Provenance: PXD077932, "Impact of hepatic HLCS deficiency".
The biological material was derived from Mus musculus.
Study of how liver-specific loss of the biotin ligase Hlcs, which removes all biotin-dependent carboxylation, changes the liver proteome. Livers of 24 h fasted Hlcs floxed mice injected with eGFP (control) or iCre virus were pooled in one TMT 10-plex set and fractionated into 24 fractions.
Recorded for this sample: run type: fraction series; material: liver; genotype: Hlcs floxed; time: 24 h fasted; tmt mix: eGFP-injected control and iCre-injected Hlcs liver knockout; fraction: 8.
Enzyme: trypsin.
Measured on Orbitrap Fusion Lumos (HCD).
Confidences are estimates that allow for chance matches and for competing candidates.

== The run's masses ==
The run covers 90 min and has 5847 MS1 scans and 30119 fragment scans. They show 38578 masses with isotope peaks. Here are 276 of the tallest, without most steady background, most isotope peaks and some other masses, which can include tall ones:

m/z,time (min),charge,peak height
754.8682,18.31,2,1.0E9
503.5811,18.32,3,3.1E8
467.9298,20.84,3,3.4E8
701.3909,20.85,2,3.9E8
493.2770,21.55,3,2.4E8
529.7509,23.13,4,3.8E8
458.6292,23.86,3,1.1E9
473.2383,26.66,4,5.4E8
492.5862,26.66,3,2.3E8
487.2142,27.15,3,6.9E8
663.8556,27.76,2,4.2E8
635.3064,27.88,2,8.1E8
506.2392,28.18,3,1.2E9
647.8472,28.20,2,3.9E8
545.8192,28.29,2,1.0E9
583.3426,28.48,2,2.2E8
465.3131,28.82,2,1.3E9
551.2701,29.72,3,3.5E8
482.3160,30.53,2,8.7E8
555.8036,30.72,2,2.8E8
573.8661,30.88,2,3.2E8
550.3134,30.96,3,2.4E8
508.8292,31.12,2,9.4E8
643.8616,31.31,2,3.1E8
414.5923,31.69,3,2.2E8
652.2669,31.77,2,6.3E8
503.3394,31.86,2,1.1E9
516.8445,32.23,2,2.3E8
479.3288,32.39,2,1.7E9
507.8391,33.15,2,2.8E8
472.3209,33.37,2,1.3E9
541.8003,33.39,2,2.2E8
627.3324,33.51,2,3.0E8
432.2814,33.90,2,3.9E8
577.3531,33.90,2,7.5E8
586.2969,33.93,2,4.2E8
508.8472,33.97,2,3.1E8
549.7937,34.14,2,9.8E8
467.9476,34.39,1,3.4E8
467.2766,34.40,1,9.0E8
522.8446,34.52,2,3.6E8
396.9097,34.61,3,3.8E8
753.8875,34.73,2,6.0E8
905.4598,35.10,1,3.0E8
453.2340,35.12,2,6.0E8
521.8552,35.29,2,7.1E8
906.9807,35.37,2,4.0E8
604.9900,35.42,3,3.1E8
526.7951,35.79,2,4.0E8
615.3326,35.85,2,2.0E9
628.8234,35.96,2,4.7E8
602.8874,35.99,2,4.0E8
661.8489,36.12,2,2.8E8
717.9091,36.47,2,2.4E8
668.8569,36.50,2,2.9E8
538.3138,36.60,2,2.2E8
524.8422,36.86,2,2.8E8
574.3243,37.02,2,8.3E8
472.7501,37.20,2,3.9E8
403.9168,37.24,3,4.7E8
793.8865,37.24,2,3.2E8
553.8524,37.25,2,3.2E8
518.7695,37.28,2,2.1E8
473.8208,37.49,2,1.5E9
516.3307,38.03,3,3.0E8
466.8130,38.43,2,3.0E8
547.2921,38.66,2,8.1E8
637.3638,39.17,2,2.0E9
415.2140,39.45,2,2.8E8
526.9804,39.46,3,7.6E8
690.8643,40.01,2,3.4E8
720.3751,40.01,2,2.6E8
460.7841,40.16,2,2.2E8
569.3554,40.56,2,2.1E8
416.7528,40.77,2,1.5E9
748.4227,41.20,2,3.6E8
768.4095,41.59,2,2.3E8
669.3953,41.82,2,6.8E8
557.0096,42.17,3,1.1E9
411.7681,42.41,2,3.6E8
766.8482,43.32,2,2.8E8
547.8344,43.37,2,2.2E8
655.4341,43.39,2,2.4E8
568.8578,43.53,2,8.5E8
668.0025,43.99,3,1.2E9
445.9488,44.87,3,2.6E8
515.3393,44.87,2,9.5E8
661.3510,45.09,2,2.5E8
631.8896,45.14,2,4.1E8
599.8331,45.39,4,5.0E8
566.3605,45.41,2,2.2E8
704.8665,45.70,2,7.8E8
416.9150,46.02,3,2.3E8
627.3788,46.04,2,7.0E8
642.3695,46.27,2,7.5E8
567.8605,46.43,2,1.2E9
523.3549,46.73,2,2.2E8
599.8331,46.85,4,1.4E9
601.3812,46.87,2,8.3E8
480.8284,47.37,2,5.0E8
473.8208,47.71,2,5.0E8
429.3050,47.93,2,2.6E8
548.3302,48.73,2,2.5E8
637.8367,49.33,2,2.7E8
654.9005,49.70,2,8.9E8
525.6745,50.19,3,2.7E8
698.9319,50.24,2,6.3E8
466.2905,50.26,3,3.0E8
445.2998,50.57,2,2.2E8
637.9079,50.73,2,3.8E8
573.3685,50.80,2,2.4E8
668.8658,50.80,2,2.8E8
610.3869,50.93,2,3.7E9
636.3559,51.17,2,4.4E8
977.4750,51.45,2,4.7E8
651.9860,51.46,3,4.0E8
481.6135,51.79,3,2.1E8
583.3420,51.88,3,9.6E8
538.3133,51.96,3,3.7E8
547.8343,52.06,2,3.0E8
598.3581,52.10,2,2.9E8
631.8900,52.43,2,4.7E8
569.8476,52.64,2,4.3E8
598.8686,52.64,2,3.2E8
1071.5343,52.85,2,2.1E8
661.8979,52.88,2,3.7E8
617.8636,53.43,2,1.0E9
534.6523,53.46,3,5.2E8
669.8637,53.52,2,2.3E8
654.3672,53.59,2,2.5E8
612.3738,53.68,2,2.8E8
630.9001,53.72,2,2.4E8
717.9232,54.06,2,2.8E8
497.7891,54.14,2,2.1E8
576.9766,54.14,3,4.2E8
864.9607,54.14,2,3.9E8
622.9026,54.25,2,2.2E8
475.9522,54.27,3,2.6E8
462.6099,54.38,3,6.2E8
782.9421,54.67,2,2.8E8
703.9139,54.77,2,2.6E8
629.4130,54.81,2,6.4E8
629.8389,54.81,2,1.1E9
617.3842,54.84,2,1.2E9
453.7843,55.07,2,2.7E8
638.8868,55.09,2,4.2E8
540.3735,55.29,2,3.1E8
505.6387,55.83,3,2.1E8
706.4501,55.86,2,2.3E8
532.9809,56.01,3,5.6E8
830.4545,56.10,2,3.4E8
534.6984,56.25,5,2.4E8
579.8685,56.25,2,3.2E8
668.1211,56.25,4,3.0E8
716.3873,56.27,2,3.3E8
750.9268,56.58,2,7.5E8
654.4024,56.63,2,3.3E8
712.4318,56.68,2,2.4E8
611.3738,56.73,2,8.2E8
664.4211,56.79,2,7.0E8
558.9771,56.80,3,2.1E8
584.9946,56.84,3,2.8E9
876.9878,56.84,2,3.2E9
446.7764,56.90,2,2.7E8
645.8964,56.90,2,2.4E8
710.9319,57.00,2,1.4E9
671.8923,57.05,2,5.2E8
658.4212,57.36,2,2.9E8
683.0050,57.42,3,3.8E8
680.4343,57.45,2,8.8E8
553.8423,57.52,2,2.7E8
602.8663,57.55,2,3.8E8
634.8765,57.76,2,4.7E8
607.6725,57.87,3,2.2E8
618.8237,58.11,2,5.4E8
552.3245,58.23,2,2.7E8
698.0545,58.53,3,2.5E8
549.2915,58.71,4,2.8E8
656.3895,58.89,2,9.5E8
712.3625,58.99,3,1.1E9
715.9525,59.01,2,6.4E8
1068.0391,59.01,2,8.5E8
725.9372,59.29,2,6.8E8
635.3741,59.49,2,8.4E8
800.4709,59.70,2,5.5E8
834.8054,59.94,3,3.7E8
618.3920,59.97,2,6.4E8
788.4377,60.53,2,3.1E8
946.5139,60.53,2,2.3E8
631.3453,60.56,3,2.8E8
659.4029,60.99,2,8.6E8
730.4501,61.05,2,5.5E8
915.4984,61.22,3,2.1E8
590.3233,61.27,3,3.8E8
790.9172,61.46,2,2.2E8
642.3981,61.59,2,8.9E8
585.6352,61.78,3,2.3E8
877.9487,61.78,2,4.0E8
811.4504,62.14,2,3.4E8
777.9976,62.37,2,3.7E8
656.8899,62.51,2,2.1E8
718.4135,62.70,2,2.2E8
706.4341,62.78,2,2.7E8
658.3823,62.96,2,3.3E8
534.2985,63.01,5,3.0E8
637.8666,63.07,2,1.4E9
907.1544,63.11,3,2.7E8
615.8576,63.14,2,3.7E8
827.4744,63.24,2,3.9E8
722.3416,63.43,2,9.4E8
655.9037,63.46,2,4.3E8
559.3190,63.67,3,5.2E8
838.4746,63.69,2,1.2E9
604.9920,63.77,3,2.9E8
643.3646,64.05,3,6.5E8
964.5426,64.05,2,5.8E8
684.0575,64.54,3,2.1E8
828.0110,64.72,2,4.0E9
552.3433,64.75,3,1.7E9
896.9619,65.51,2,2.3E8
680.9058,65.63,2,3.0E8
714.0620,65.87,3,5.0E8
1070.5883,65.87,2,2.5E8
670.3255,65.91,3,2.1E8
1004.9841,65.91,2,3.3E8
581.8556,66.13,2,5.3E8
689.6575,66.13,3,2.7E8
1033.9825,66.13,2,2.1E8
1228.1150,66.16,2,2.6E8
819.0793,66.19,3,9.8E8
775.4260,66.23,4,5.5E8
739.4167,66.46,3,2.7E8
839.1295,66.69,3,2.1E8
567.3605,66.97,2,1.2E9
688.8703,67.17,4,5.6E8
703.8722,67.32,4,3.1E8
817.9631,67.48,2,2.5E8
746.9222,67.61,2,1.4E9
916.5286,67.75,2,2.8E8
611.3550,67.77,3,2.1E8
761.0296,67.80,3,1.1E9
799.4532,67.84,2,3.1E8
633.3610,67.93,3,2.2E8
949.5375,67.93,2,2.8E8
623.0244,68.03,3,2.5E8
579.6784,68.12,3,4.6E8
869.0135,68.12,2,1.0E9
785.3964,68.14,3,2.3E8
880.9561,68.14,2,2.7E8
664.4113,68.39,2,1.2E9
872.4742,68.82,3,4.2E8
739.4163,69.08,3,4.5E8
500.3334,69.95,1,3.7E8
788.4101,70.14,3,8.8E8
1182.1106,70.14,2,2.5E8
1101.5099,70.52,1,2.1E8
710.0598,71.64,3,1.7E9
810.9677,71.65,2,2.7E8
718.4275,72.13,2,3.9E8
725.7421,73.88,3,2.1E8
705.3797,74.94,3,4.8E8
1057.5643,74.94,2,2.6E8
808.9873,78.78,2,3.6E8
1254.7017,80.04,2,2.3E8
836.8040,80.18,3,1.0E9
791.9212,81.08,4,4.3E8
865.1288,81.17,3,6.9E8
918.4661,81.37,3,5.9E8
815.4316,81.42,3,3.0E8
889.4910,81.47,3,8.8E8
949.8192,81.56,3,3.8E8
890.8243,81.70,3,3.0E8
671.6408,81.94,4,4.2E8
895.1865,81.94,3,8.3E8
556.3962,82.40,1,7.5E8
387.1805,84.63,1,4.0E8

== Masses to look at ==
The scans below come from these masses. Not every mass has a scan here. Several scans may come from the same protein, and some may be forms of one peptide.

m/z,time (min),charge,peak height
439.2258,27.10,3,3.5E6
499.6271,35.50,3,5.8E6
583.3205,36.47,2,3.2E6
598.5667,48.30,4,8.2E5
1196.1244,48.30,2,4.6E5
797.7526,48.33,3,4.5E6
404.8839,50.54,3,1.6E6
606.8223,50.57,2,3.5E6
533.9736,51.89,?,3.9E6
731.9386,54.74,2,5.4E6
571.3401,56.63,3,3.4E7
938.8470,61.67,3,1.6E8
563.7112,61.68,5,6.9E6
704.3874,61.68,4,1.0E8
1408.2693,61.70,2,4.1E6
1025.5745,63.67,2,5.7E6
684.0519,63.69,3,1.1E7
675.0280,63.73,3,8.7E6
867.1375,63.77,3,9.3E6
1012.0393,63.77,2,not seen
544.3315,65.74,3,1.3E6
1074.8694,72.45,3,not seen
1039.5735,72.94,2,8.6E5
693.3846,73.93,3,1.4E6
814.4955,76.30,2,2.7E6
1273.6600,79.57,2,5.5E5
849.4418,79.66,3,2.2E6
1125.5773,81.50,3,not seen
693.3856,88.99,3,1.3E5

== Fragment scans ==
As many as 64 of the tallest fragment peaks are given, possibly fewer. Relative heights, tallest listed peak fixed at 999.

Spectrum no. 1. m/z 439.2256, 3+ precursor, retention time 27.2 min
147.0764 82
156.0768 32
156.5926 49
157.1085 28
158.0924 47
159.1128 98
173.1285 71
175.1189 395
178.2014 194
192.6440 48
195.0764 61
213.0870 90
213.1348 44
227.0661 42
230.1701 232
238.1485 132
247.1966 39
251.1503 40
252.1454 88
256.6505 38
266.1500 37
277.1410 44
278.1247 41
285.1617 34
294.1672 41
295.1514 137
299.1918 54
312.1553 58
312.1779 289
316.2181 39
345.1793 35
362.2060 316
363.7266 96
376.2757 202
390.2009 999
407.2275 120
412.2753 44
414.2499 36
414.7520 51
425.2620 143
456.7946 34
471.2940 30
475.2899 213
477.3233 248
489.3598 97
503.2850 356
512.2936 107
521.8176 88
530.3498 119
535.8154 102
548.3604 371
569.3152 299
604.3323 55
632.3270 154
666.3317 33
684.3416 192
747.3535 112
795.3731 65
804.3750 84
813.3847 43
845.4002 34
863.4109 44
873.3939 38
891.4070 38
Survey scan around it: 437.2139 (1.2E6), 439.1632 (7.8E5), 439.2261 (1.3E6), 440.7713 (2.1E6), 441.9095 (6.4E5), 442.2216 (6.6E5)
Labelled peaks:
156.5926 → y2 2+
157.1085 → y1-H2O
158.0924 → y1-NH3
175.1189 → y1
213.1348 → y3 2+
230.1701 → intact tag
251.1503 → internal IH
256.6505 → y4 2+
285.1617 → y5 2+
294.1672 → y2-H2O
295.1514 → y2-NH3
312.1779 → y2
362.2060 → a1
390.2009 → b1
425.2620 → y3
475.2899 → a2
503.2850 → b2
512.2936 → y4
569.3152 → y5
604.3323 → a3
632.3270 → b3
666.3317 → y6-H2O
684.3416 → y6
747.3535 → b4
795.3731 → y7-H2O
804.3750 → b5
813.3847 → y7
863.4109 → a6
873.3939 → b6-H2O
891.4070 → b6
Peptide: (tmt)-C(cam)IEDGSIHR, confident

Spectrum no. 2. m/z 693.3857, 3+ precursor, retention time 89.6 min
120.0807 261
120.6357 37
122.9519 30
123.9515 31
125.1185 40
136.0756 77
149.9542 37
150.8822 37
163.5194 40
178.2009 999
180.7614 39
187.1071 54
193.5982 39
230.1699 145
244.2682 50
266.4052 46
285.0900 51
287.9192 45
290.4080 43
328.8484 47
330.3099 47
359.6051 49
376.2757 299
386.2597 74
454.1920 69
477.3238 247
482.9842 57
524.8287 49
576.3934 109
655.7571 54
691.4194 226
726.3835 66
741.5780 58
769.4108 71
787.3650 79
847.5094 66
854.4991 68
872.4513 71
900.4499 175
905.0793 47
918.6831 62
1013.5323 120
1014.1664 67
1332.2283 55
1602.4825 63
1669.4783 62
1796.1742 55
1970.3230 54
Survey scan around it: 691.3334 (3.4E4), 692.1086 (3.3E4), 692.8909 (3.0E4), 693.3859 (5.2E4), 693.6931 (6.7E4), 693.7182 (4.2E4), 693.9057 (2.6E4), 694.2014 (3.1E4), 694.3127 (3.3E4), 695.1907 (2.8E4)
Labelled peaks:
120.0807 → imm F
230.1699 → intact tag
376.2757 → y1
477.3238 → y2
576.3934 → y3
691.4194 → y4
769.4108 → b8
847.5094 → y6
872.4513 → a9
900.4499 → b9
1013.5323 → b10
Peptide: LPGISETAMIFAGVDVTK(tmt), probable

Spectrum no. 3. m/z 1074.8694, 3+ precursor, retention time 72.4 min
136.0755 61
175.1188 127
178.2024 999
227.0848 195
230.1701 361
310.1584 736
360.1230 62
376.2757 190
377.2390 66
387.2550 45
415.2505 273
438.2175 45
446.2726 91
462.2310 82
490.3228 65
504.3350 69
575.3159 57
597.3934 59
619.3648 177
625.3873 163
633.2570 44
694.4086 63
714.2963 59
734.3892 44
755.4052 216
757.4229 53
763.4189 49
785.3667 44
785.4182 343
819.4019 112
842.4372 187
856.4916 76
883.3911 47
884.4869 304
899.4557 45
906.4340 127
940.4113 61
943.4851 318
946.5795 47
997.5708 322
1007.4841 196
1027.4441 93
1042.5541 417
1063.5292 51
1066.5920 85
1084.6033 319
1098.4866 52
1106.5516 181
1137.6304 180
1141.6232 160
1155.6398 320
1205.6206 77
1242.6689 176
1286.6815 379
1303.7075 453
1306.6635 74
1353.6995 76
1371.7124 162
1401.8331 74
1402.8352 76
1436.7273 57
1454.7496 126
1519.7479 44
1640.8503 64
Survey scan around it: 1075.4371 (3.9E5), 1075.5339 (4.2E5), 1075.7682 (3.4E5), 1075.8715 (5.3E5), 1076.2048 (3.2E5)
Labelled peaks: none made
Peptide: none found

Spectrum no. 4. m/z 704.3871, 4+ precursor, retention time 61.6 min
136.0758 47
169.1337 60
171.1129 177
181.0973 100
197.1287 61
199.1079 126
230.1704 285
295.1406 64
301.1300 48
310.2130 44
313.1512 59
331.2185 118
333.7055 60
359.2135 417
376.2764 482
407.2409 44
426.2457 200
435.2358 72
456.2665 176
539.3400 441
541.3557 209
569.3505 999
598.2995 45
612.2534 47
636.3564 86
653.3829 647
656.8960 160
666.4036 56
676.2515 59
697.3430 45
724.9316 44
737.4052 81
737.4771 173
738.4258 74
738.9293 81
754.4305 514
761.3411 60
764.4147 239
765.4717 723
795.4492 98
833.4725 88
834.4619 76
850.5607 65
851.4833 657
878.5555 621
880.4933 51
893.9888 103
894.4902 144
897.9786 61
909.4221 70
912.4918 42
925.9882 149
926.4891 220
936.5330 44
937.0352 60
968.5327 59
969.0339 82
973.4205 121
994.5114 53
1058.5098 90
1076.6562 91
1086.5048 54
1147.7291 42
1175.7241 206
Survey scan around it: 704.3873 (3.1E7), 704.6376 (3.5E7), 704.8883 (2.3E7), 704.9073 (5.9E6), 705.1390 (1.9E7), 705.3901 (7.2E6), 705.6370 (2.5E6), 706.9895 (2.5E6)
Labelled peaks:
136.0758 → imm Y
169.1337 → internal PV-CO
171.1129 → internal GI
181.0973 → internal PT-H2O
197.1287 → internal PV
199.1079 → internal PT
230.1704 → intact tag
295.1406 → internal PTN-H2O
301.1300 → internal HY
310.2130 → internal IPV
313.1512 → internal PTN
331.2185 → a1
359.2135 → b1
376.2764 → y1
426.2457 → y5 2+
435.2358 → internal PTVH
456.2665 → b2
539.3400 → y2
541.3557 → a3
569.3505 → b3
598.2995 → internal PTVHY
636.3564 → y3-NH3
653.3829 → y3
656.8960 → b10 2+
666.4036 → b4
737.4052 → y4-NH3
737.4771 → a5
738.4258 → b11 2+
738.9293 → b11 2+ M+1
754.4305 → y4
765.4717 → b5
795.4492 → b12 2+
833.4725 → y5-H2O
834.4619 → y5-NH3
850.5607 → a6
851.4833 → y5
878.5555 → b6
925.9882 → b15 2+
926.4891 → b15 2+ M+1
1076.6562 → b8
1147.7291 → a9
1175.7241 → b9
Peptide: (tmt)-EPIPVLPTVHYNM(ox)GGIPTNYK(tmt), confident

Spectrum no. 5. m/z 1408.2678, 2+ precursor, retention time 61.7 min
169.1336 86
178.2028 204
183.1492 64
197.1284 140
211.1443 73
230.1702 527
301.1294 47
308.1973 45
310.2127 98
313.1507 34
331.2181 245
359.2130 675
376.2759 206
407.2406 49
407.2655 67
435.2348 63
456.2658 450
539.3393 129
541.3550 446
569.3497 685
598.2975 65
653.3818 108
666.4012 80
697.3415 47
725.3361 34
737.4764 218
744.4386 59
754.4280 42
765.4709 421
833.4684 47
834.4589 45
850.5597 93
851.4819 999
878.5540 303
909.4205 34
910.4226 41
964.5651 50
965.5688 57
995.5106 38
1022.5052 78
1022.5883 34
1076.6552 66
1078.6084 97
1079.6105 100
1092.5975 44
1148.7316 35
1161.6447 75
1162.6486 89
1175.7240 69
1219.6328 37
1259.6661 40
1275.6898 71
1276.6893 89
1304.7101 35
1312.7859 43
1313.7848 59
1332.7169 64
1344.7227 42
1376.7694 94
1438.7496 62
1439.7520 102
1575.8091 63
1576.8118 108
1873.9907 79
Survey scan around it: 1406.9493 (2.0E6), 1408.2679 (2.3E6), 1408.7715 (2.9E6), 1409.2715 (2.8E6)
Labelled peaks:
169.1336 → internal PV-CO
183.1492 → internal PI-CO
197.1284 → internal PV
211.1443 → internal PI
230.1702 → intact tag
301.1294 → internal HY
308.1973 → internal PIP
310.2127 → internal IPV
313.1507 → internal PTN
331.2181 → a1
359.2130 → b1
376.2759 → y1
407.2655 → internal PIPV
435.2348 → internal PTVH
456.2658 → b2
539.3393 → y2
541.3550 → a3
569.3497 → b3
598.2975 → internal PTVHY
653.3818 → y3
666.4012 → b4
737.4764 → a5
754.4280 → y4
765.4709 → b5
833.4684 → y5-H2O
834.4589 → y5-NH3
850.5597 → a6
851.4819 → y5
878.5540 → b6
964.5651 → y6
965.5688 → y6 M+1
1076.6552 → b8
1078.6084 → y8
1079.6105 → y8 M+1
1161.6447 → y9-CH4SO
1162.6486 → y9-CH4SO M+1
1175.7240 → b9
1275.6898 → y10-CH4SO
1276.6893 → y10-CH4SO M+1
1312.7859 → b10
1313.7848 → b10 M+1
1438.7496 → y11-CH4SO
1439.7520 → y11-CH4SO M+1
1575.8091 → y12-CH4SO
1576.8118 → y12-CH4SO M+1
Peptide: (tmt)-EPIPVLPTVHYNM(ox)GGIPTNYK(tmt) isolated at M+1, confident

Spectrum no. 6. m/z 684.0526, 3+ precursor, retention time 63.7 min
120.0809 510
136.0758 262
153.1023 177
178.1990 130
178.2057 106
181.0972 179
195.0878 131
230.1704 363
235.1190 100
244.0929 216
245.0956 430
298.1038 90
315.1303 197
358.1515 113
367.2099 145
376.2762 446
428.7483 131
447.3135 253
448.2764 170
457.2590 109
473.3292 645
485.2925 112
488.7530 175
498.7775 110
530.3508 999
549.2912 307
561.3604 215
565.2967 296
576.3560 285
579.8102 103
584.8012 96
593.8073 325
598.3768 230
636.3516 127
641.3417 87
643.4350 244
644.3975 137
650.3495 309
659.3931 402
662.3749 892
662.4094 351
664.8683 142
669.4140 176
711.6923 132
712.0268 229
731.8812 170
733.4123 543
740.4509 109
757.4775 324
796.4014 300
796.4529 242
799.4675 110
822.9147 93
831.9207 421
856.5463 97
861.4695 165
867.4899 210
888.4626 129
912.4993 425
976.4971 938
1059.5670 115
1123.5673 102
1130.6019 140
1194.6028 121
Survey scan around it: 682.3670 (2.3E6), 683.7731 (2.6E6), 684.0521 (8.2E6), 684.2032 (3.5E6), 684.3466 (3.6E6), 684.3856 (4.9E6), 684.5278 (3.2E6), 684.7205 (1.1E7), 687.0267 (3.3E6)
Labelled peaks:
120.0809 → imm F
230.1704 → intact tag
315.1303 → internal AQD
376.2762 → y1
473.3292 → y2
485.2925 → b3-CH4SO
530.3508 → y3
549.2912 → b3
598.3768 → b4-CH4SO
643.4350 → y4
662.3749 → b4
669.4140 → b5-CH4SO
733.4123 → b5
740.4509 → y5-NH3
757.4775 → y5
856.5463 → y6
861.4695 → b6
912.4993 → b7-CH4SO
976.4971 → b7
1059.5670 → b8-CH4SO
1123.5673 → b8
1130.6019 → b9-CH4SO
1194.6028 → b9
Peptide: (tmt)-M(ox)TALAQDFAVNLGPK(tmt), confident

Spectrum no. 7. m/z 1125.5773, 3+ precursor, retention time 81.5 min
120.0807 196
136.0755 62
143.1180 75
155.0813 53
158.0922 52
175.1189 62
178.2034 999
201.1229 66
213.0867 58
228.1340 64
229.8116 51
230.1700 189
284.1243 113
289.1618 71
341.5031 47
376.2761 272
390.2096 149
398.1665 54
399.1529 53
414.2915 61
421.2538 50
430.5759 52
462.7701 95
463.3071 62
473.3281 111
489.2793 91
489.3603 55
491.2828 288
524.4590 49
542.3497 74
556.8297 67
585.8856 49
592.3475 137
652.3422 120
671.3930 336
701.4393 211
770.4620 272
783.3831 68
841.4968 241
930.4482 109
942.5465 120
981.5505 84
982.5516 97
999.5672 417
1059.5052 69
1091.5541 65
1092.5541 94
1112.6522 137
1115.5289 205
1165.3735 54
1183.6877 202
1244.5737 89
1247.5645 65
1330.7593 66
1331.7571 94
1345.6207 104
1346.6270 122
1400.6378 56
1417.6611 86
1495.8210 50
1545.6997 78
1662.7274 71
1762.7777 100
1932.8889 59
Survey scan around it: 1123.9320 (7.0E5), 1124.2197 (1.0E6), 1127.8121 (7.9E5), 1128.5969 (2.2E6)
Labelled peaks:
120.0807 → imm F
136.0755 → imm Y
158.0922 → y1-NH3
175.1189 → y1
201.1229 → internal VT
230.1700 → intact tag
289.1618 → y3
390.2096 → y4
414.2915 → b2
489.2793 → y5
542.3497 → b3
652.3422 → y6
671.3930 → b4
770.4620 → b5
783.3831 → y7
841.4968 → b6
930.4482 → y8
942.5465 → b7
981.5505 → b8-H2O
982.5516 → b8-H2O M+1
999.5672 → b8
1112.6522 → b9
1115.5289 → y10
1183.6877 → b10
1244.5737 → y11
1330.7593 → b11
1331.7571 → b11 M+1
1345.6207 → y12
1346.6270 → y12 M+1
1545.6997 → y14
Peptide: (tmt)-AIQEVATGIAFLGITDEATEGQFMYVTGGR, confident

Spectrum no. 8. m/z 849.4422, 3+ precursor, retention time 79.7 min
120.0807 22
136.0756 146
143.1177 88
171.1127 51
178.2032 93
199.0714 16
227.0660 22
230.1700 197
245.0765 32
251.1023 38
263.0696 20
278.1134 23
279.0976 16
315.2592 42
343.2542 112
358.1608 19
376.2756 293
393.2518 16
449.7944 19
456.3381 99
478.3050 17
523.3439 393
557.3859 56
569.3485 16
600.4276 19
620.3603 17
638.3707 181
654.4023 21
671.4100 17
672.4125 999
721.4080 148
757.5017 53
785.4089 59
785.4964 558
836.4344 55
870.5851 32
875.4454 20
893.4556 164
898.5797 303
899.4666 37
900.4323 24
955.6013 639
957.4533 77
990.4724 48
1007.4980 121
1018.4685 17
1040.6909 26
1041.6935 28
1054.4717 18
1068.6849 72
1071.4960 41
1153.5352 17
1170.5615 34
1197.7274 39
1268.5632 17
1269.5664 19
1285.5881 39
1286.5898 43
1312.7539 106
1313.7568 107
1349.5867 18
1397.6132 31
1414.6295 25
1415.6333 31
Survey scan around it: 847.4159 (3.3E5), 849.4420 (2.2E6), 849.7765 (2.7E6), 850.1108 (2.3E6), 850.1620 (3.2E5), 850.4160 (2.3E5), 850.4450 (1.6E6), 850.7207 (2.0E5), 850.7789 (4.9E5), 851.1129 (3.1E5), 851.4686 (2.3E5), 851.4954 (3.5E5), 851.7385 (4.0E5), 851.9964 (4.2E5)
Labelled peaks:
120.0807 → imm F
136.0756 → imm Y
143.1177 → internal LG-CO
171.1127 → internal LG
227.0660 → internal ED-H2O
230.1700 → intact tag
245.0765 → internal ED
251.1023 → internal DY-CO
263.0696 → internal DM(ox)
278.1134 → internal YN
279.0976 → internal DY
315.2592 → a1
343.2542 → b1
358.1608 → internal IED
376.2756 → y1
456.3381 → b2
523.3439 → y2
557.3859 → b3
620.3603 → y3-H2O
638.3707 → y3
654.4023 → b4-H2O
672.4125 → b4
721.4080 → y4-CH4SO
757.5017 → a5
785.4089 → y4
785.4964 → b5
836.4344 → y5-CH4SO
870.5851 → a6
893.4556 → y6-CH4SO
898.5797 → b6
900.4323 → y5
955.6013 → b7
957.4533 → y6
1007.4980 → y7-CH4SO
1040.6909 → a8
1041.6935 → a8 M+1
1054.4717 → y7-NH3
1068.6849 → b8
1071.4960 → y7
1170.5615 → y8-CH4SO
1197.7274 → b9
1285.5881 → y9-CH4SO
1286.5898 → y9-CH4SO M+1
1312.7539 → b10
1313.7568 → b10 M+1
1349.5867 → y9
1414.6295 → y10-CH4SO
1415.6333 → y10-CH4SO M+1
Peptide: (tmt)-LLTDILGIEDYNGDM(ox)DFK(tmt), confident

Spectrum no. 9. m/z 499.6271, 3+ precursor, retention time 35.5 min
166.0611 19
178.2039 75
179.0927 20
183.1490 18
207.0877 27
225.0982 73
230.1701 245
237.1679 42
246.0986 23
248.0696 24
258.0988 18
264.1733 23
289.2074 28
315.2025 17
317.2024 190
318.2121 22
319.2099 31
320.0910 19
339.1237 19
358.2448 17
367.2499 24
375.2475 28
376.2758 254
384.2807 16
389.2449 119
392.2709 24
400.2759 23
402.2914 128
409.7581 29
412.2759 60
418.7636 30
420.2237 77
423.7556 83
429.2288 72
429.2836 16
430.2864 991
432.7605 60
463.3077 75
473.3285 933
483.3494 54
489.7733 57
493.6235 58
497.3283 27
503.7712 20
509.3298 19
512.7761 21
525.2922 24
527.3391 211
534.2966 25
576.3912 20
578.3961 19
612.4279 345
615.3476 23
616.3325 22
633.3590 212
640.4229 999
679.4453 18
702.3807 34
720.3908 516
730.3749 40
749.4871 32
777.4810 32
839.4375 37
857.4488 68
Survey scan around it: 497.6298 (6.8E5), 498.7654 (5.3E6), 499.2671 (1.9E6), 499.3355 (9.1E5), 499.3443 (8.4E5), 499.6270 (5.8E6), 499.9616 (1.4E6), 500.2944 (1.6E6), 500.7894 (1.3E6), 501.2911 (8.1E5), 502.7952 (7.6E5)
Labelled peaks:
207.0877 → internal HS-H2O
225.0982 → internal HS
230.1701 → intact tag
237.1679 → y2 2+
248.0696 → internal SC(cam)
289.2074 → a1
317.2024 → b1
376.2758 → y1
389.2449 → b5 2+
402.2914 → a2
412.2759 → b2-H2O
420.2237 → y5-H2O 2+
423.7556 → b6-H2O 2+
429.2288 → y5 2+
430.2864 → b2
432.7605 → b6 2+
473.3285 → y2
493.6235 → precursor-H2O 3+
503.7712 → b7-H2O 2+
509.3298 → b3-H2O
512.7761 → b7 2+
525.2922 → y7-H2O 2+
527.3391 → b3
534.2966 → y7 2+
612.4279 → a4
615.3476 → y3-H2O
616.3325 → y3-NH3
633.3590 → y3
640.4229 → b4
702.3807 → y4-H2O
720.3908 → y4
749.4871 → a5
777.4810 → b5
839.4375 → y5-H2O
857.4488 → y5
Peptide: (tmt)-SIPIHSC(cam)PK(tmt), confident

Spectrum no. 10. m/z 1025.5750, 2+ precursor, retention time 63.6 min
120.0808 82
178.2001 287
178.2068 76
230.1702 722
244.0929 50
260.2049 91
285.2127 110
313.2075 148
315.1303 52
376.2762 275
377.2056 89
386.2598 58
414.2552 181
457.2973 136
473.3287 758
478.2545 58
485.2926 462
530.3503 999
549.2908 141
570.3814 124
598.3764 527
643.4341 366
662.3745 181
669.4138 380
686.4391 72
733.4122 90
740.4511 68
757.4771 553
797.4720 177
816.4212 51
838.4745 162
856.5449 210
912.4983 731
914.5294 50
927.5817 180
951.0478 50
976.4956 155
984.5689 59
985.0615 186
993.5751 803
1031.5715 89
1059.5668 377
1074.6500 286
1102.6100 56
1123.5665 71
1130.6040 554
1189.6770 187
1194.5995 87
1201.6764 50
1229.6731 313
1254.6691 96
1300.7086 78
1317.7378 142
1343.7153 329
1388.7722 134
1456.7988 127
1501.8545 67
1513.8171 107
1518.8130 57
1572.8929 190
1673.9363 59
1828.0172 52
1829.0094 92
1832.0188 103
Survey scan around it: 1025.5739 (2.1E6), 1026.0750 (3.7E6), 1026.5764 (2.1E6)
The same neutral mass as scan 6, at another charge and at about the same time. Shared peaks include scan 6's b8, b9, y1, y2, y3, y4, y5 and y6.
Labelled peaks:
120.0808 → imm F
230.1702 → intact tag
244.0929 → internal QD
315.1303 → internal AQD
376.2762 → y1
377.2056 → b1
414.2552 → b2-CH4SO
473.3287 → y2
478.2545 → b2
485.2926 → b3-CH4SO
530.3503 → y3
549.2908 → b3
598.3764 → b4-CH4SO
643.4341 → y4
662.3745 → b4
669.4138 → b5-CH4SO
733.4122 → b5
740.4511 → y5-NH3
757.4771 → y5
797.4720 → b6-CH4SO
856.5449 → y6
912.4983 → b7-CH4SO
927.5817 → y7
976.4956 → b7
993.5751 → precursor-CH4SO 2+
1059.5668 → b8-CH4SO
1074.6500 → y8
1123.5665 → b8
1130.6040 → b9-CH4SO
1189.6770 → y9
1194.5995 → b9
1229.6731 → b10-CH4SO
1300.7086 → y10-NH3
1317.7378 → y10
1343.7153 → b11-CH4SO
1388.7722 → y11
1456.7988 → b12-CH4SO
1501.8545 → y12
1513.8171 → b13-CH4SO
1572.8929 → y13
1673.9363 → y14
Peptide: (tmt)-M(ox)TALAQDFAVNLGPK(tmt), confident

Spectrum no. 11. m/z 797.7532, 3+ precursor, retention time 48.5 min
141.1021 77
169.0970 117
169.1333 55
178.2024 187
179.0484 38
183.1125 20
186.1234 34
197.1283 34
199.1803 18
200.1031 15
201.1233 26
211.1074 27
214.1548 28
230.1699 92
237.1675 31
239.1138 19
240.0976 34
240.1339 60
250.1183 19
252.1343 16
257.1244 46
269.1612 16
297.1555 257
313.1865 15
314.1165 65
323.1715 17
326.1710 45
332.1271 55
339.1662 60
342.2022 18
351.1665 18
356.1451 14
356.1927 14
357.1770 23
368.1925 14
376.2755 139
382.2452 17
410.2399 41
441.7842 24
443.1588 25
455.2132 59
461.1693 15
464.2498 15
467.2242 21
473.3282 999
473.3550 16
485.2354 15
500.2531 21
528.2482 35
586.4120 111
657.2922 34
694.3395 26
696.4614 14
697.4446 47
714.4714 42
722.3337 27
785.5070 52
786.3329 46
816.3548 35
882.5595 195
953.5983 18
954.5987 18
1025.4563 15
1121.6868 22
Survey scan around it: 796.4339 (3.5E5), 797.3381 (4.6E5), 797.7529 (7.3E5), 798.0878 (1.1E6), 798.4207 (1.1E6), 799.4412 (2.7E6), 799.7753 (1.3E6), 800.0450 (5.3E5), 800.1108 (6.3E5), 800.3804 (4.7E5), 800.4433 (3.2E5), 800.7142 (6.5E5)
Labelled peaks:
141.1021 → internal PA-CO
169.0970 → internal PA
169.1333 → internal PV-CO
197.1283 → internal PV
200.1031 → internal AQ
201.1233 → a2
211.1074 → b2-H2O
230.1699 → intact tag
237.1675 → y2 2+
240.1339 → internal PAA
257.1244 → internal QQ
297.1555 → internal PAQ
313.1865 → internal AQL
314.1165 → internal PSM(ox)-H2O
326.1710 → internal PVE
332.1271 → internal PSM(ox)
339.1662 → b3-H2O
356.1451 → internal EEP
356.1927 → internal VQQ
357.1770 → b3
368.1925 → internal APAQ
376.2755 → y1
410.2399 → internal PAQL
441.7842 → y6 2+
455.2132 → internal PVEE
467.2242 → b4-H2O
473.3282 → y2
485.2354 → b4
528.2482 → internal PSM(ox)PV
586.4120 → y3
657.2922 → internal PSM(ox)PVE
696.4614 → y4-H2O
697.4446 → y4-NH3
714.4714 → y4
785.5070 → y5
816.3548 → b7
882.5595 → y6
953.5983 → y7
954.5987 → y7 M+1
1121.6868 → y9
Peptide: EVQQPSM(ox)PVEEPAAPAQLPK(tmt), probable

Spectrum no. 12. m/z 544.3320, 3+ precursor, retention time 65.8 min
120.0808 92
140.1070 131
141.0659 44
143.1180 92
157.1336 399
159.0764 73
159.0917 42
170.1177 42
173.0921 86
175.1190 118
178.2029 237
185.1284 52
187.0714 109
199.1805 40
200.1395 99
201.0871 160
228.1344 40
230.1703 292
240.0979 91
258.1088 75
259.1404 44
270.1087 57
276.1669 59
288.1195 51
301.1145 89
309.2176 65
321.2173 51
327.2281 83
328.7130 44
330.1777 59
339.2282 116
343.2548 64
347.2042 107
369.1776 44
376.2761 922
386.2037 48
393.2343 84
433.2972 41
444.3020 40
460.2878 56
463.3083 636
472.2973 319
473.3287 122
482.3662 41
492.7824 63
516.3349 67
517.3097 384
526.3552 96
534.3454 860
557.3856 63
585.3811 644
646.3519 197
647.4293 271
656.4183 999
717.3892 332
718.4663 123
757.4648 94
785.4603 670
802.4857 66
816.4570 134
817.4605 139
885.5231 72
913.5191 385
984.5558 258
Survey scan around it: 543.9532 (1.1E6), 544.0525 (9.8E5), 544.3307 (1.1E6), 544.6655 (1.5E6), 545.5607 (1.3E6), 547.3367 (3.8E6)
Labelled peaks:
141.0659 → internal AS-H2O
157.1336 → internal LA-CO
159.0764 → internal AS
173.0921 → internal AE-CO
185.1284 → internal LA
201.0871 → internal AE
230.1703 → intact tag
240.0979 → internal EQ-H2O
258.1088 → internal EQ
343.2548 → b1
376.2761 → y1
444.3020 → a2
463.3083 → y2
472.2973 → b2
516.3349 → y3-H2O
534.3454 → y3
557.3856 → a3
585.3811 → b3
647.4293 → y4
656.4183 → b4
718.4663 → y5
757.4648 → a5
785.4603 → b5
885.5231 → a6
913.5191 → b6
984.5558 → b7
Peptide: (tmt)-LELAEQALASK(tmt), confident

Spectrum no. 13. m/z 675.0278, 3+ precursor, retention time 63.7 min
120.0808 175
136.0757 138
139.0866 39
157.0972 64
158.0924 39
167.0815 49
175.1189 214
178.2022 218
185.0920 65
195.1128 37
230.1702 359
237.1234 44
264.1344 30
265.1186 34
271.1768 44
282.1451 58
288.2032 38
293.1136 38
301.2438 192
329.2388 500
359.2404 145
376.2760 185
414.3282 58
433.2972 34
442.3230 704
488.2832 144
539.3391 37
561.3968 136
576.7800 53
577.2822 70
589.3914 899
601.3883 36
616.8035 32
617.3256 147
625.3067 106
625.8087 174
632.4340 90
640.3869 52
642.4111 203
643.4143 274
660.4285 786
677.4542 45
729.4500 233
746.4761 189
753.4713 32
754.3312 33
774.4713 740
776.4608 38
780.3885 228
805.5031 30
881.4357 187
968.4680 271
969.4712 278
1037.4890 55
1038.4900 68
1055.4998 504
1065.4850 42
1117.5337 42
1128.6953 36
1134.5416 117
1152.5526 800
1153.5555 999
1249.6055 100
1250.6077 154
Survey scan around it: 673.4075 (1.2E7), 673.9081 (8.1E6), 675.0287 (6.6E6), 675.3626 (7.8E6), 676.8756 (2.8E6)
Labelled peaks:
120.0808 → imm F
136.0757 → imm Y
157.0972 → internal PS-CO
158.0924 → y1-NH3
167.0815 → internal PS-H2O
175.1189 → y1
185.0920 → internal PS
195.1128 → internal PP
230.1702 → intact tag
237.1234 → internal TY-CO
264.1344 → internal PPS-H2O
265.1186 → internal TY
271.1768 → y2-NH3
282.1451 → internal PPS
288.2032 → y2
293.1136 → internal YE
301.2438 → a1
329.2388 → b1
359.2404 → y3
414.3282 → a2
442.3230 → b2
488.2832 → y4
561.3968 → a3
576.7800 → y10 2+
577.2822 → y10 2+ M+1
589.3914 → b3
617.3256 → y5
625.3067 → y11 2+
632.4340 → a4
660.4285 → b4
746.4761 → a5
774.4713 → b5
780.3885 → y6
881.4357 → y7
968.4680 → y8
969.4712 → y8 M+1
1037.4890 → y9-H2O
1038.4900 → y9-H2O M+1
1055.4998 → y9
1134.5416 → y10-H2O
1152.5526 → y10
1153.5555 → y10 M+1
1249.6055 → y11
1250.6077 → y11 M+1
Peptide: (tmt)-VLFANPPSSTYEEALR, confident

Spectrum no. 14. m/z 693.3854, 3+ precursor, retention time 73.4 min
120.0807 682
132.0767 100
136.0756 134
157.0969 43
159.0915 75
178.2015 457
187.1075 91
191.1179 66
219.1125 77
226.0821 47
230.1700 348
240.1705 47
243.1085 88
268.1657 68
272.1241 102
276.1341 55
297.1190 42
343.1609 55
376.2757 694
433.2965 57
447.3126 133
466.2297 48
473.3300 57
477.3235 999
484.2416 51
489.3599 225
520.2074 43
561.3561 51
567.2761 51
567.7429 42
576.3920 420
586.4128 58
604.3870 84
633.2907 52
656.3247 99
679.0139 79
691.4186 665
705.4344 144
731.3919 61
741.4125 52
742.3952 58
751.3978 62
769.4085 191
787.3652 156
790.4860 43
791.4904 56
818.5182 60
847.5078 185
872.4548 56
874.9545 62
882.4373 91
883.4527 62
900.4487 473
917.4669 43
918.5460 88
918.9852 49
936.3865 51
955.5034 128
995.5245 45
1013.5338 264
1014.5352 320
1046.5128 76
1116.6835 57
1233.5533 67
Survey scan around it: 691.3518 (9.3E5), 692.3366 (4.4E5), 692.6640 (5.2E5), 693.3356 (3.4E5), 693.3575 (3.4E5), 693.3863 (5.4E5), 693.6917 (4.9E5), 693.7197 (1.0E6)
The same precursor as scan 2, but 16 min earlier. The peaks in common include that scan's b8, b9, b10, y1, y2, y3, y4 and y6.
Labelled peaks:
120.0807 → imm F
157.0969 → internal GV
191.1179 → internal FA-CO
219.1125 → internal FA
230.1700 → intact tag
240.1705 → a3
268.1657 → b3
272.1241 → internal GVD
276.1341 → internal FAG
343.1609 → internal AGVD
376.2757 → y1
477.3235 → y2
484.2416 → internal PGISE
576.3920 → y3
691.4186 → y4
741.4125 → y12 2+
751.3978 → b8-H2O
769.4085 → b8
790.4860 → y5
847.5078 → y6
872.4548 → a9
882.4373 → b9-H2O
900.4487 → b9
918.5460 → y7
995.5245 → b10-H2O
1013.5338 → b10
1014.5352 → b10 M+1
Peptide: LPGISETAMIFAGVDVTK(tmt), confident

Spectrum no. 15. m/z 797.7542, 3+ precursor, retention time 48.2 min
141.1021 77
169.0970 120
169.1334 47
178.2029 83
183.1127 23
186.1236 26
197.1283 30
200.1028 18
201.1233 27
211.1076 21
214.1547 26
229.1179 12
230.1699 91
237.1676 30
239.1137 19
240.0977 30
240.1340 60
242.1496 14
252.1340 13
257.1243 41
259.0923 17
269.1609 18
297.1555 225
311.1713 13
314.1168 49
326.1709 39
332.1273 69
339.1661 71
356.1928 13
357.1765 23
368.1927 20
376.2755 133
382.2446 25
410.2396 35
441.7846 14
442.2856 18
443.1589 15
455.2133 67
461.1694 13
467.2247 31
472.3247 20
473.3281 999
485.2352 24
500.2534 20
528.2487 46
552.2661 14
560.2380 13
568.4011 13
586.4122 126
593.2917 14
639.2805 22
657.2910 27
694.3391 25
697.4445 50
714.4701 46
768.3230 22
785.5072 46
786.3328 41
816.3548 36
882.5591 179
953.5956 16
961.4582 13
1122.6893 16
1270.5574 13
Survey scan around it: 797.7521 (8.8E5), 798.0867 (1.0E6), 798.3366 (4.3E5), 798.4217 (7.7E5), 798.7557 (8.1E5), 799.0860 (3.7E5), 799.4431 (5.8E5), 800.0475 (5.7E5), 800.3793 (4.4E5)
Same precursor as scan 11 and at about the same time. The peaks in common include scan 11's y2, y2 2+, y3, y4, y5, y6, y6 2+ and y7.
Labelled peaks:
141.1021 → internal PA-CO
169.0970 → internal PA
169.1334 → internal PV-CO
197.1283 → internal PV
200.1028 → internal AQ
201.1233 → a2
211.1076 → b2-H2O
214.1547 → internal QL-CO
229.1179 → b2
230.1699 → intact tag
237.1676 → y2 2+
240.1340 → internal PAA
242.1496 → internal QL
257.1243 → internal QQ
259.0923 → internal EE
297.1555 → internal PAQ
311.1713 → internal AAPA
314.1168 → internal PSM(ox)-H2O
326.1709 → internal PVE
332.1273 → internal PSM(ox)
339.1661 → b3-H2O
356.1928 → internal VQQ
357.1765 → b3
368.1927 → internal APAQ
376.2755 → y1
410.2396 → internal PAQL
441.7846 → y6 2+
455.2133 → internal PVEE
467.2247 → b4-H2O
473.3281 → y2
485.2352 → b4
528.2487 → internal PSM(ox)PV
552.2661 → internal PVEEP
568.4011 → y3-H2O
586.4122 → y3
657.2910 → internal PSM(ox)PVE
697.4445 → y4-NH3
714.4701 → y4
785.5072 → y5
816.3548 → b7
882.5591 → y6
953.5956 → y7
1270.5574 → b11
Peptide: EVQQPSM(ox)PVEEPAAPAQLPK(tmt), probable

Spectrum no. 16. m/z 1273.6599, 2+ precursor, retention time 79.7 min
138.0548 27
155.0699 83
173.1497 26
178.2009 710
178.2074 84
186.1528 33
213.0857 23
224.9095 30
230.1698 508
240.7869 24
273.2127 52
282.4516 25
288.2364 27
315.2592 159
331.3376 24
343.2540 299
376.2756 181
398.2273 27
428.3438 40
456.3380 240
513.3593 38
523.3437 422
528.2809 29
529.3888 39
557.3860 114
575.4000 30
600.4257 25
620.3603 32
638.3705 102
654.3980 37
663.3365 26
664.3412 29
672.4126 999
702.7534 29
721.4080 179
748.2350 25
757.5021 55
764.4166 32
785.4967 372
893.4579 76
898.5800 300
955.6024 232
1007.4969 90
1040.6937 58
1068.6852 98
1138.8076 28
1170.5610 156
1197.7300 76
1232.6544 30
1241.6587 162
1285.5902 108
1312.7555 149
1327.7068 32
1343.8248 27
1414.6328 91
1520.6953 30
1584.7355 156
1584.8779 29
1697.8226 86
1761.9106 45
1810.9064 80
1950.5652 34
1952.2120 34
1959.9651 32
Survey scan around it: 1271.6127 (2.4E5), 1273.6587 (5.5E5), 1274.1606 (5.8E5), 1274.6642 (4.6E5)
The same neutral mass as scan 8, in a different charge state and at about the same time. Recurring here: scan 8's b6, b7, b8, b9, b10, y1, y2 and y3.
Labelled peaks:
230.1698 → intact tag
315.2592 → a1
343.2540 → b1
376.2756 → y1
428.3438 → a2
456.3380 → b2
523.3437 → y2
529.3888 → a3
557.3860 → b3
620.3603 → y3-H2O
638.3705 → y3
654.3980 → b4-H2O
672.4126 → b4
721.4080 → y4-CH4SO
757.5021 → a5
785.4967 → b5
893.4579 → y6-CH4SO
898.5800 → b6
955.6024 → b7
1007.4969 → y7-CH4SO
1040.6937 → a8
1068.6852 → b8
1170.5610 → y8-CH4SO
1197.7300 → b9
1241.6587 → precursor-CH4SO 2+
1285.5902 → y9-CH4SO
1312.7555 → b10
1414.6328 → y10-CH4SO
1584.7355 → y12-CH4SO
1697.8226 → y13-CH4SO
1761.9106 → b14
1810.9064 → y14-CH4SO
1959.9651 → b16-CH4SO
Peptide: (tmt)-LLTDILGIEDYNGDM(ox)DFK(tmt), confident

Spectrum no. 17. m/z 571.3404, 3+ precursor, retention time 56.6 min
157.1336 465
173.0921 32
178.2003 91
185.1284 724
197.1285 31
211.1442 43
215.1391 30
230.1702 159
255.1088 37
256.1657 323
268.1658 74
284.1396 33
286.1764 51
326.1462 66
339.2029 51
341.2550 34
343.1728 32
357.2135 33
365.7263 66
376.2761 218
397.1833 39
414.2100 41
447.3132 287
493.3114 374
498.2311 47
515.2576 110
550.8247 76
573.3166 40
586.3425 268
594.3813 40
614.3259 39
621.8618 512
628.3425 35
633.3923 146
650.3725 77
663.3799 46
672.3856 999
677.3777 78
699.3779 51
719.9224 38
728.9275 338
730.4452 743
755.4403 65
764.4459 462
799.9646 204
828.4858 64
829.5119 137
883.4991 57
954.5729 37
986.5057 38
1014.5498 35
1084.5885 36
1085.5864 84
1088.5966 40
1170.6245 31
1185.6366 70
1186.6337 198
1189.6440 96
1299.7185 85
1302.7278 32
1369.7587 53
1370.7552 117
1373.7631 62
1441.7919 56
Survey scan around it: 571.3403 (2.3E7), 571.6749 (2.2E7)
Labelled peaks:
157.1336 → a2
173.0921 → internal TA
185.1284 → b2
197.1285 → internal VP
215.1391 → internal LT
230.1702 → intact tag
256.1657 → b3
268.1658 → internal ALT-H2O
284.1396 → internal PW
286.1764 → internal ALT
343.1728 → internal ADR
357.2135 → y4-NH3 2+
365.7263 → y4 2+
376.2761 → y1
414.2100 → internal AADR
447.3132 → y2
493.3114 → y6 2+
550.8247 → y7 2+
586.3425 → y8 2+
621.8618 → y9 2+
633.3923 → y3
663.3799 → y10-H2O 2+
672.3856 → y10 2+
719.9224 → y11-H2O 2+
728.9275 → y11 2+
730.4452 → y4
755.4403 → y12-H2O 2+
764.4459 → y12 2+
799.9646 → y13 2+
829.5119 → y5
883.4991 → b9
Peptide: LAALTAADRVPWAK(tmt), confident

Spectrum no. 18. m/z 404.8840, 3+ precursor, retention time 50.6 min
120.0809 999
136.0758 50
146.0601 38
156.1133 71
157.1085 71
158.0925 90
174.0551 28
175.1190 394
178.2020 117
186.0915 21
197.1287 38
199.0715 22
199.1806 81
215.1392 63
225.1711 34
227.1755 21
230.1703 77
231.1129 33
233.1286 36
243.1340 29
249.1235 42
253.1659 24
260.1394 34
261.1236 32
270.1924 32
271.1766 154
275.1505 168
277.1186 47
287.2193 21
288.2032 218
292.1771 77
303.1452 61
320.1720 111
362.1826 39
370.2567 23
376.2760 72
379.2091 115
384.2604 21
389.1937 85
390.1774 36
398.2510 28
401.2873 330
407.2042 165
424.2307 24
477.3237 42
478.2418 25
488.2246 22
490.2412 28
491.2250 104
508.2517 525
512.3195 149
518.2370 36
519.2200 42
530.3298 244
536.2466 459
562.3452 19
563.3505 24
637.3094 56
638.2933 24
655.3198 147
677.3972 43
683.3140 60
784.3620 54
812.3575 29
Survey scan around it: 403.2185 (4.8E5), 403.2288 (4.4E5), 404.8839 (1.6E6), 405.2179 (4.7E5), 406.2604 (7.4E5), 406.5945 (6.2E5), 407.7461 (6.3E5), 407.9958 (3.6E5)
Labelled peaks:
120.0809 → imm F
136.0758 → imm Y
157.1085 → y1-H2O
158.0925 → y1-NH3
175.1190 → y1
199.1806 → internal LL-CO
215.1392 → internal EL-CO
227.1755 → internal LL
243.1340 → internal EL
249.1235 → internal EF-CO
270.1924 → y2-H2O
271.1766 → y2-NH3
277.1186 → internal EF
288.2032 → y2
292.1771 → a2
303.1452 → b2-NH3
320.1720 → b2
379.2091 → a3
384.2604 → y3-NH3
389.1937 → b3-H2O
390.1774 → b3-NH3
401.2873 → y3
407.2042 → b3
508.2517 → a4
512.3195 → y4-H2O
518.2370 → b4-H2O
519.2200 → b4-NH3
530.3298 → y4
536.2466 → b4
655.3198 → a5
677.3972 → y5
683.3140 → b5
784.3620 → a6
812.3575 → b6
Peptide: RYSEFELLR, confident

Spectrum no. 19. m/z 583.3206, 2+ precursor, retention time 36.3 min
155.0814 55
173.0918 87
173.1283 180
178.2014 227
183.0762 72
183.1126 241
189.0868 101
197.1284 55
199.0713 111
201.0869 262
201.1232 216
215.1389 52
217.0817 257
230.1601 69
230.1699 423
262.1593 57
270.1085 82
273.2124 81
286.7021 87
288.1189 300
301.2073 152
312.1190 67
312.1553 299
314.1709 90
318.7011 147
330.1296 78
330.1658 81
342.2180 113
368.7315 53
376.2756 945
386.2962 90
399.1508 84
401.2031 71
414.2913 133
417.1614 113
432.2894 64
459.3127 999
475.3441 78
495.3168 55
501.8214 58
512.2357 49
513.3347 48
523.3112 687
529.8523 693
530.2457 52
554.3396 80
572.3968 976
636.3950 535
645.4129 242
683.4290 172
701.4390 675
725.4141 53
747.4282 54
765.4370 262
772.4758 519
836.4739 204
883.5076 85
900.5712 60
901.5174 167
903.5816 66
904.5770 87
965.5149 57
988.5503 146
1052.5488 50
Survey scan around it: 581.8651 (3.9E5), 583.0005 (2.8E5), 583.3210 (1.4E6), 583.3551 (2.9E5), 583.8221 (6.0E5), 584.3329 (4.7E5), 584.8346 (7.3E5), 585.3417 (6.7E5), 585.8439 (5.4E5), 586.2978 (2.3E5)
Labelled peaks:
173.1283 → a2
183.1126 → b2-H2O
201.1232 → b2
230.1699 → intact tag
270.1085 → internal SEA-H2O
288.1189 → internal SEA
312.1190 → internal EAE-H2O
312.1553 → b3-H2O
314.1709 → internal AEL
330.1296 → internal EAE
330.1658 → b3
376.2756 → y1
401.2031 → b4
417.1614 → internal SEAE
459.3127 → y2-CH4SO
512.2357 → b5-H2O
523.3112 → y2
530.2457 → b5
572.3968 → y3-CH4SO
636.3950 → y3
701.4390 → y4-CH4SO
747.4282 → y4-H2O
765.4370 → y4
772.4758 → y5-CH4SO
836.4739 → y5
901.5174 → y6-CH4SO
965.5149 → y6
988.5503 → y7-CH4SO
1052.5488 → y7
Peptide: LSEAELM(ox)K(tmt), confident

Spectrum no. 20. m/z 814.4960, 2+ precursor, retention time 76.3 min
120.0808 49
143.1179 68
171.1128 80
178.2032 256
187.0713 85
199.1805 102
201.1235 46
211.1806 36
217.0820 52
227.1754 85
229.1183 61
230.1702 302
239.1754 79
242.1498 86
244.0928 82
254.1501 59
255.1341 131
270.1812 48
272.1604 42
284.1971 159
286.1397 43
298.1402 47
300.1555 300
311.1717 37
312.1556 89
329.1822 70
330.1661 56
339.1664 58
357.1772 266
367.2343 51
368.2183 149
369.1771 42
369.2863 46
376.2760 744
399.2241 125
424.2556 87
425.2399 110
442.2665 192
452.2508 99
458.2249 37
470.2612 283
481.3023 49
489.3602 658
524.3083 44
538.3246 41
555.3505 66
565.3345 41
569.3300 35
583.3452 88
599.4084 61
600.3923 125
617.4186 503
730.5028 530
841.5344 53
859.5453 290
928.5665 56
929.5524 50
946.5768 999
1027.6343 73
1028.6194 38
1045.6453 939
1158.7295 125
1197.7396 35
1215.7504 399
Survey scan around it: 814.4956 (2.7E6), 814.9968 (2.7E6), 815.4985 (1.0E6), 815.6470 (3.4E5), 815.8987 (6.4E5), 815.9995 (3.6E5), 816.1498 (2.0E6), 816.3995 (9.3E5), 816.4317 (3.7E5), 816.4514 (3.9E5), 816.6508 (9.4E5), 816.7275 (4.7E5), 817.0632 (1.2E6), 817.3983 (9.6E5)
Labelled peaks:
143.1179 → internal LG-CO
171.1128 → internal LG
187.0713 → b2
199.1805 → internal LL-CO
201.1235 → internal DL-CO
217.0820 → internal SE
227.1754 → internal LL
229.1183 → internal DL
230.1702 → intact tag
242.1498 → internal LQ
270.1812 → internal GIV
272.1604 → a3
284.1971 → internal LLG
300.1555 → b3
312.1556 → internal SEL-H2O
330.1661 → internal SEL
376.2760 → y1
399.2241 → internal DLLG
442.2665 → a5
452.2508 → b5-H2O
458.2249 → internal SELQ
470.2612 → b5
489.3602 → y2
555.3505 → a6
565.3345 → b6-H2O
583.3452 → b6
599.4084 → y3-H2O
600.3923 → y3-NH3
617.4186 → y3
730.5028 → y4
841.5344 → y5-H2O
859.5453 → y5
928.5665 → y6-H2O
929.5524 → y6-NH3
946.5768 → y6
1027.6343 → y7-H2O
1028.6194 → y7-NH3
1045.6453 → y7
1158.7295 → y8
1197.7396 → y9-H2O
1215.7504 → y9
Peptide: ADLLGIVSELQLK(tmt), confident

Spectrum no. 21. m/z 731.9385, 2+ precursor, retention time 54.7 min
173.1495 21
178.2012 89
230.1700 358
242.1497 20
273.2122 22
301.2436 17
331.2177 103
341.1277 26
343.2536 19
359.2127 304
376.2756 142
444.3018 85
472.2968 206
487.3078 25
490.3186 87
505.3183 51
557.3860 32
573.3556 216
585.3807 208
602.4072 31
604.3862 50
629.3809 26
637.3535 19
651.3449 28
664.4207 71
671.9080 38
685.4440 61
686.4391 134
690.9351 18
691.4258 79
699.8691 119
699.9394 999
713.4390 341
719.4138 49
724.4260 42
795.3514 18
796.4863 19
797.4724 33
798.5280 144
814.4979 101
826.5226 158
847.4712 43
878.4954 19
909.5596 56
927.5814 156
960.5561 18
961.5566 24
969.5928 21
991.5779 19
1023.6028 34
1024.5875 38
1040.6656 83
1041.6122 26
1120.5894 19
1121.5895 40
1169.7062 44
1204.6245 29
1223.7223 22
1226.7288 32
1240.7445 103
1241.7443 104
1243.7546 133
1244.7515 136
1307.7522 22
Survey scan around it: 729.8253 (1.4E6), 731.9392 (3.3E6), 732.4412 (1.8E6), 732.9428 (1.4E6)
Labelled peaks:
230.1700 → intact tag
331.2177 → a1
359.2127 → b1
376.2756 → y1
444.3018 → a2
472.2968 → b2
490.3186 → y2
557.3860 → a3
573.3556 → y3-CH4SO
585.3807 → b3
637.3535 → y3
685.4440 → a4
686.4391 → y4-CH4SO
699.9394 → precursor-CH4SO 2+
713.4390 → b4
798.5280 → a5
814.4979 → y5-CH4SO
826.5226 → b5
878.4954 → y5
909.5596 → b6-CH4SO
927.5814 → y6-CH4SO
991.5779 → y6
1023.6028 → b7-CH4SO
1040.6656 → y7-CH4SO
Peptide: (tmt)-EILQIM(ox)NK(tmt), confident

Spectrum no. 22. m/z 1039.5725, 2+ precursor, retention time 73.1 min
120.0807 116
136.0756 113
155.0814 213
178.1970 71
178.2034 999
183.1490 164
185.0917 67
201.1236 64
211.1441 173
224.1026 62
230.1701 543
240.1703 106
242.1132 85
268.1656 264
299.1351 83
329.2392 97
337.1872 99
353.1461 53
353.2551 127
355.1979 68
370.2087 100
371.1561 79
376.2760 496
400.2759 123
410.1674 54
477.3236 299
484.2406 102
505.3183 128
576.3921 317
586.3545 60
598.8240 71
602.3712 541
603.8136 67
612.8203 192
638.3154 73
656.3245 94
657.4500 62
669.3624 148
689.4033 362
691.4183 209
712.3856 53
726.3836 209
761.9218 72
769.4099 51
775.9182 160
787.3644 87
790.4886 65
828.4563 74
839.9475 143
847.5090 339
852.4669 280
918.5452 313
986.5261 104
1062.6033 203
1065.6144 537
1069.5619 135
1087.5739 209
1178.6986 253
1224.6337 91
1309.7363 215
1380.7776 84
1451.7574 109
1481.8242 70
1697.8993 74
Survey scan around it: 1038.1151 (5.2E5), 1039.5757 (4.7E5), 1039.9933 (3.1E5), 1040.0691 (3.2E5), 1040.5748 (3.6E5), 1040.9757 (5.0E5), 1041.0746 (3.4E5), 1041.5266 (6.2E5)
The same neutral mass as scan 14, in a different charge state and at about the same time. Recurring here: scan 14's b8, y1, y2, y3, y4, y5, y6 and y7.
Labelled peaks:
120.0807 → imm F
183.1490 → a2
211.1441 → b2
230.1701 → intact tag
240.1703 → a3
268.1656 → b3
355.1979 → internal PGIS
376.2760 → y1
477.3236 → y2
484.2406 → internal PGISE
576.3921 → y3
691.4183 → y4
769.4099 → b8
790.4886 → y5
847.5090 → y6
918.5452 → y7
1065.6144 → y8
1178.6986 → y9
1309.7363 → y10
1380.7776 → y11
1481.8242 → y12
1697.8993 → y14
Peptide: LPGISETAMIFAGVDVTK(tmt), confident

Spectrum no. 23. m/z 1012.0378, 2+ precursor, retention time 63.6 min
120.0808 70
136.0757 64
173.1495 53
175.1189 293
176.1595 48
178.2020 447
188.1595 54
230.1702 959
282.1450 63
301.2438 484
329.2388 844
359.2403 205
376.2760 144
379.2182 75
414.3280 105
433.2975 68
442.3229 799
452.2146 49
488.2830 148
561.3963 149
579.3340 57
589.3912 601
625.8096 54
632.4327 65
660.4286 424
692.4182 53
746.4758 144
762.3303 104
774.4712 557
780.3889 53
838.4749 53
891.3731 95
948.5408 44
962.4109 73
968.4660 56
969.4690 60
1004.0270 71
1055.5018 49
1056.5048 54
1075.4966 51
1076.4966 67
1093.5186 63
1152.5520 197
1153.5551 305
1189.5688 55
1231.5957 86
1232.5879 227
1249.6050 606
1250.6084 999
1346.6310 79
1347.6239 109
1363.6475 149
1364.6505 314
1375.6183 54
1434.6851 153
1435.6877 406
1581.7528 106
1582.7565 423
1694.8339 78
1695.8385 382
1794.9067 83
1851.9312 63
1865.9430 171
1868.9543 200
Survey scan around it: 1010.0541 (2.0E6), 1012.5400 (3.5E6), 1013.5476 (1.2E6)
The same neutral mass as scan 13, at another charge and at about the same time. The peaks in common include scan 13's y1, y3, y4, y6, y8, y9, y10 and y11.
Labelled peaks:
120.0808 → imm F
136.0757 → imm Y
175.1189 → y1
230.1702 → intact tag
282.1450 → internal PPS
301.2438 → a1
329.2388 → b1
359.2403 → y3
414.3280 → a2
442.3229 → b2
488.2830 → y4
561.3963 → a3
589.3912 → b3
632.4327 → a4
660.4286 → b4
746.4758 → a5
774.4712 → b5
780.3889 → y6
968.4660 → y8
969.4690 → y8 M+1
1055.5018 → y9
1056.5048 → y9 M+1
1152.5520 → y10
1231.5957 → y11-H2O
1232.5879 → y11-NH3
1249.6050 → y11
1346.6310 → y12-NH3
1347.6239 → y12-NH3 M+1
1363.6475 → y12
1434.6851 → y13
1581.7528 → y14
1694.8339 → y15
Peptide: (tmt)-VLFANPPSSTYEEALR, confident

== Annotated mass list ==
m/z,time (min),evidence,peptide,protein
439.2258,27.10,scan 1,(tmt)-C(cam)IEDGSIHR,Sdha
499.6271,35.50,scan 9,(tmt)-SIPIHSC(cam)PK(tmt),Optn
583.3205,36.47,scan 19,LSEAELM(ox)K(tmt),Optn
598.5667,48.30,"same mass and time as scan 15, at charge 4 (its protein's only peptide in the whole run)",EVQQPSM(ox)PVEEPAAPAQLPK(tmt),Hcls1 (rests on one peptide)
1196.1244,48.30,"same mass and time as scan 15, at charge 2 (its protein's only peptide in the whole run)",EVQQPSM(ox)PVEEPAAPAQLPK(tmt),Hcls1 (rests on one peptide)
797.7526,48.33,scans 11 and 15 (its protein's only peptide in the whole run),EVQQPSM(ox)PVEEPAAPAQLPK(tmt),Hcls1 (rests on one peptide)
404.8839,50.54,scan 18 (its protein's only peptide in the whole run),RYSEFELLR,Snx4 (rests on one peptide)
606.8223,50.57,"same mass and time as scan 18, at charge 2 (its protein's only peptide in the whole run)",RYSEFELLR,Snx4 (rests on one peptide)
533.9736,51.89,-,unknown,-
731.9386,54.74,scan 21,(tmt)-EILQIM(ox)NK(tmt),Pnpt1
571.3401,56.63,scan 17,LAALTAADRVPWAK(tmt),Cpt1a
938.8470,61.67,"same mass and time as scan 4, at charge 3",(tmt)-EPIPVLPTVHYNM(ox)GGIPTNYK(tmt),Sdha
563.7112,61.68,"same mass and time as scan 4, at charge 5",(tmt)-EPIPVLPTVHYNM(ox)GGIPTNYK(tmt),Sdha
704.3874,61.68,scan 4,(tmt)-EPIPVLPTVHYNM(ox)GGIPTNYK(tmt),Sdha
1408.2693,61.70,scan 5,(tmt)-EPIPVLPTVHYNM(ox)GGIPTNYK(tmt) isolated at M+1,Sdha
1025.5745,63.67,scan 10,(tmt)-M(ox)TALAQDFAVNLGPK(tmt),Cpt1a
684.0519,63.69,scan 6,(tmt)-M(ox)TALAQDFAVNLGPK(tmt),Cpt1a
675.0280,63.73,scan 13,(tmt)-VLFANPPSSTYEEALR,Rmdn1
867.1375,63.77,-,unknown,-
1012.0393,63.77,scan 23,(tmt)-VLFANPPSSTYEEALR,Rmdn1
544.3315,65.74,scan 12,(tmt)-LELAEQALASK(tmt),Optn
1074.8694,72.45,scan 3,unknown,-
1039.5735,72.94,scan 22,LPGISETAMIFAGVDVTK(tmt),Sdha
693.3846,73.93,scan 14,LPGISETAMIFAGVDVTK(tmt),Sdha
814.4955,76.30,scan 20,ADLLGIVSELQLK(tmt),Optn
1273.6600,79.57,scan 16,(tmt)-LLTDILGIEDYNGDM(ox)DFK(tmt),Pnpt1
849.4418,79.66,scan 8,(tmt)-LLTDILGIEDYNGDM(ox)DFK(tmt),Pnpt1
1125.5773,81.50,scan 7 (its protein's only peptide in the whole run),(tmt)-AIQEVATGIAFLGITDEATEGQFMYVTGGR,Mbl1 (rests on one peptide)
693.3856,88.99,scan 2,LPGISETAMIFAGVDVTK(tmt),Sdha

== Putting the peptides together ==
- Scans 1, 2, 4, 5, 14 and 22: 3 peptides of Succinate dehydrogenase [ubiquinone] flavoprotein subunit, mitochondrial (Sdha, Q8K2B3). These scans cover residues 238-246 and 380-418 of its 664 residues.
- Scans 6, 10 and 17: 2 peptides of Carnitine O-palmitoyltransferase 1, liver isoform (Cpt1a, P97742). These scans cover residues 202-216 and 380-393 of its 773 residues.
- Scans 8, 16 and 21: 2 peptides of Polyribonucleotide nucleotidyltransferase 1, mitochondrial (Pnpt1, Q8K1R3). These scans cover residues 529-546 and 584-591 of its 783 residues.
- Scans 9, 12, 19 and 20: 4 peptides of Optineurin (Optn, Q8K3K8). These scans cover residues 165-177, 323-330, 433-443 and 556-564 of its 584 residues.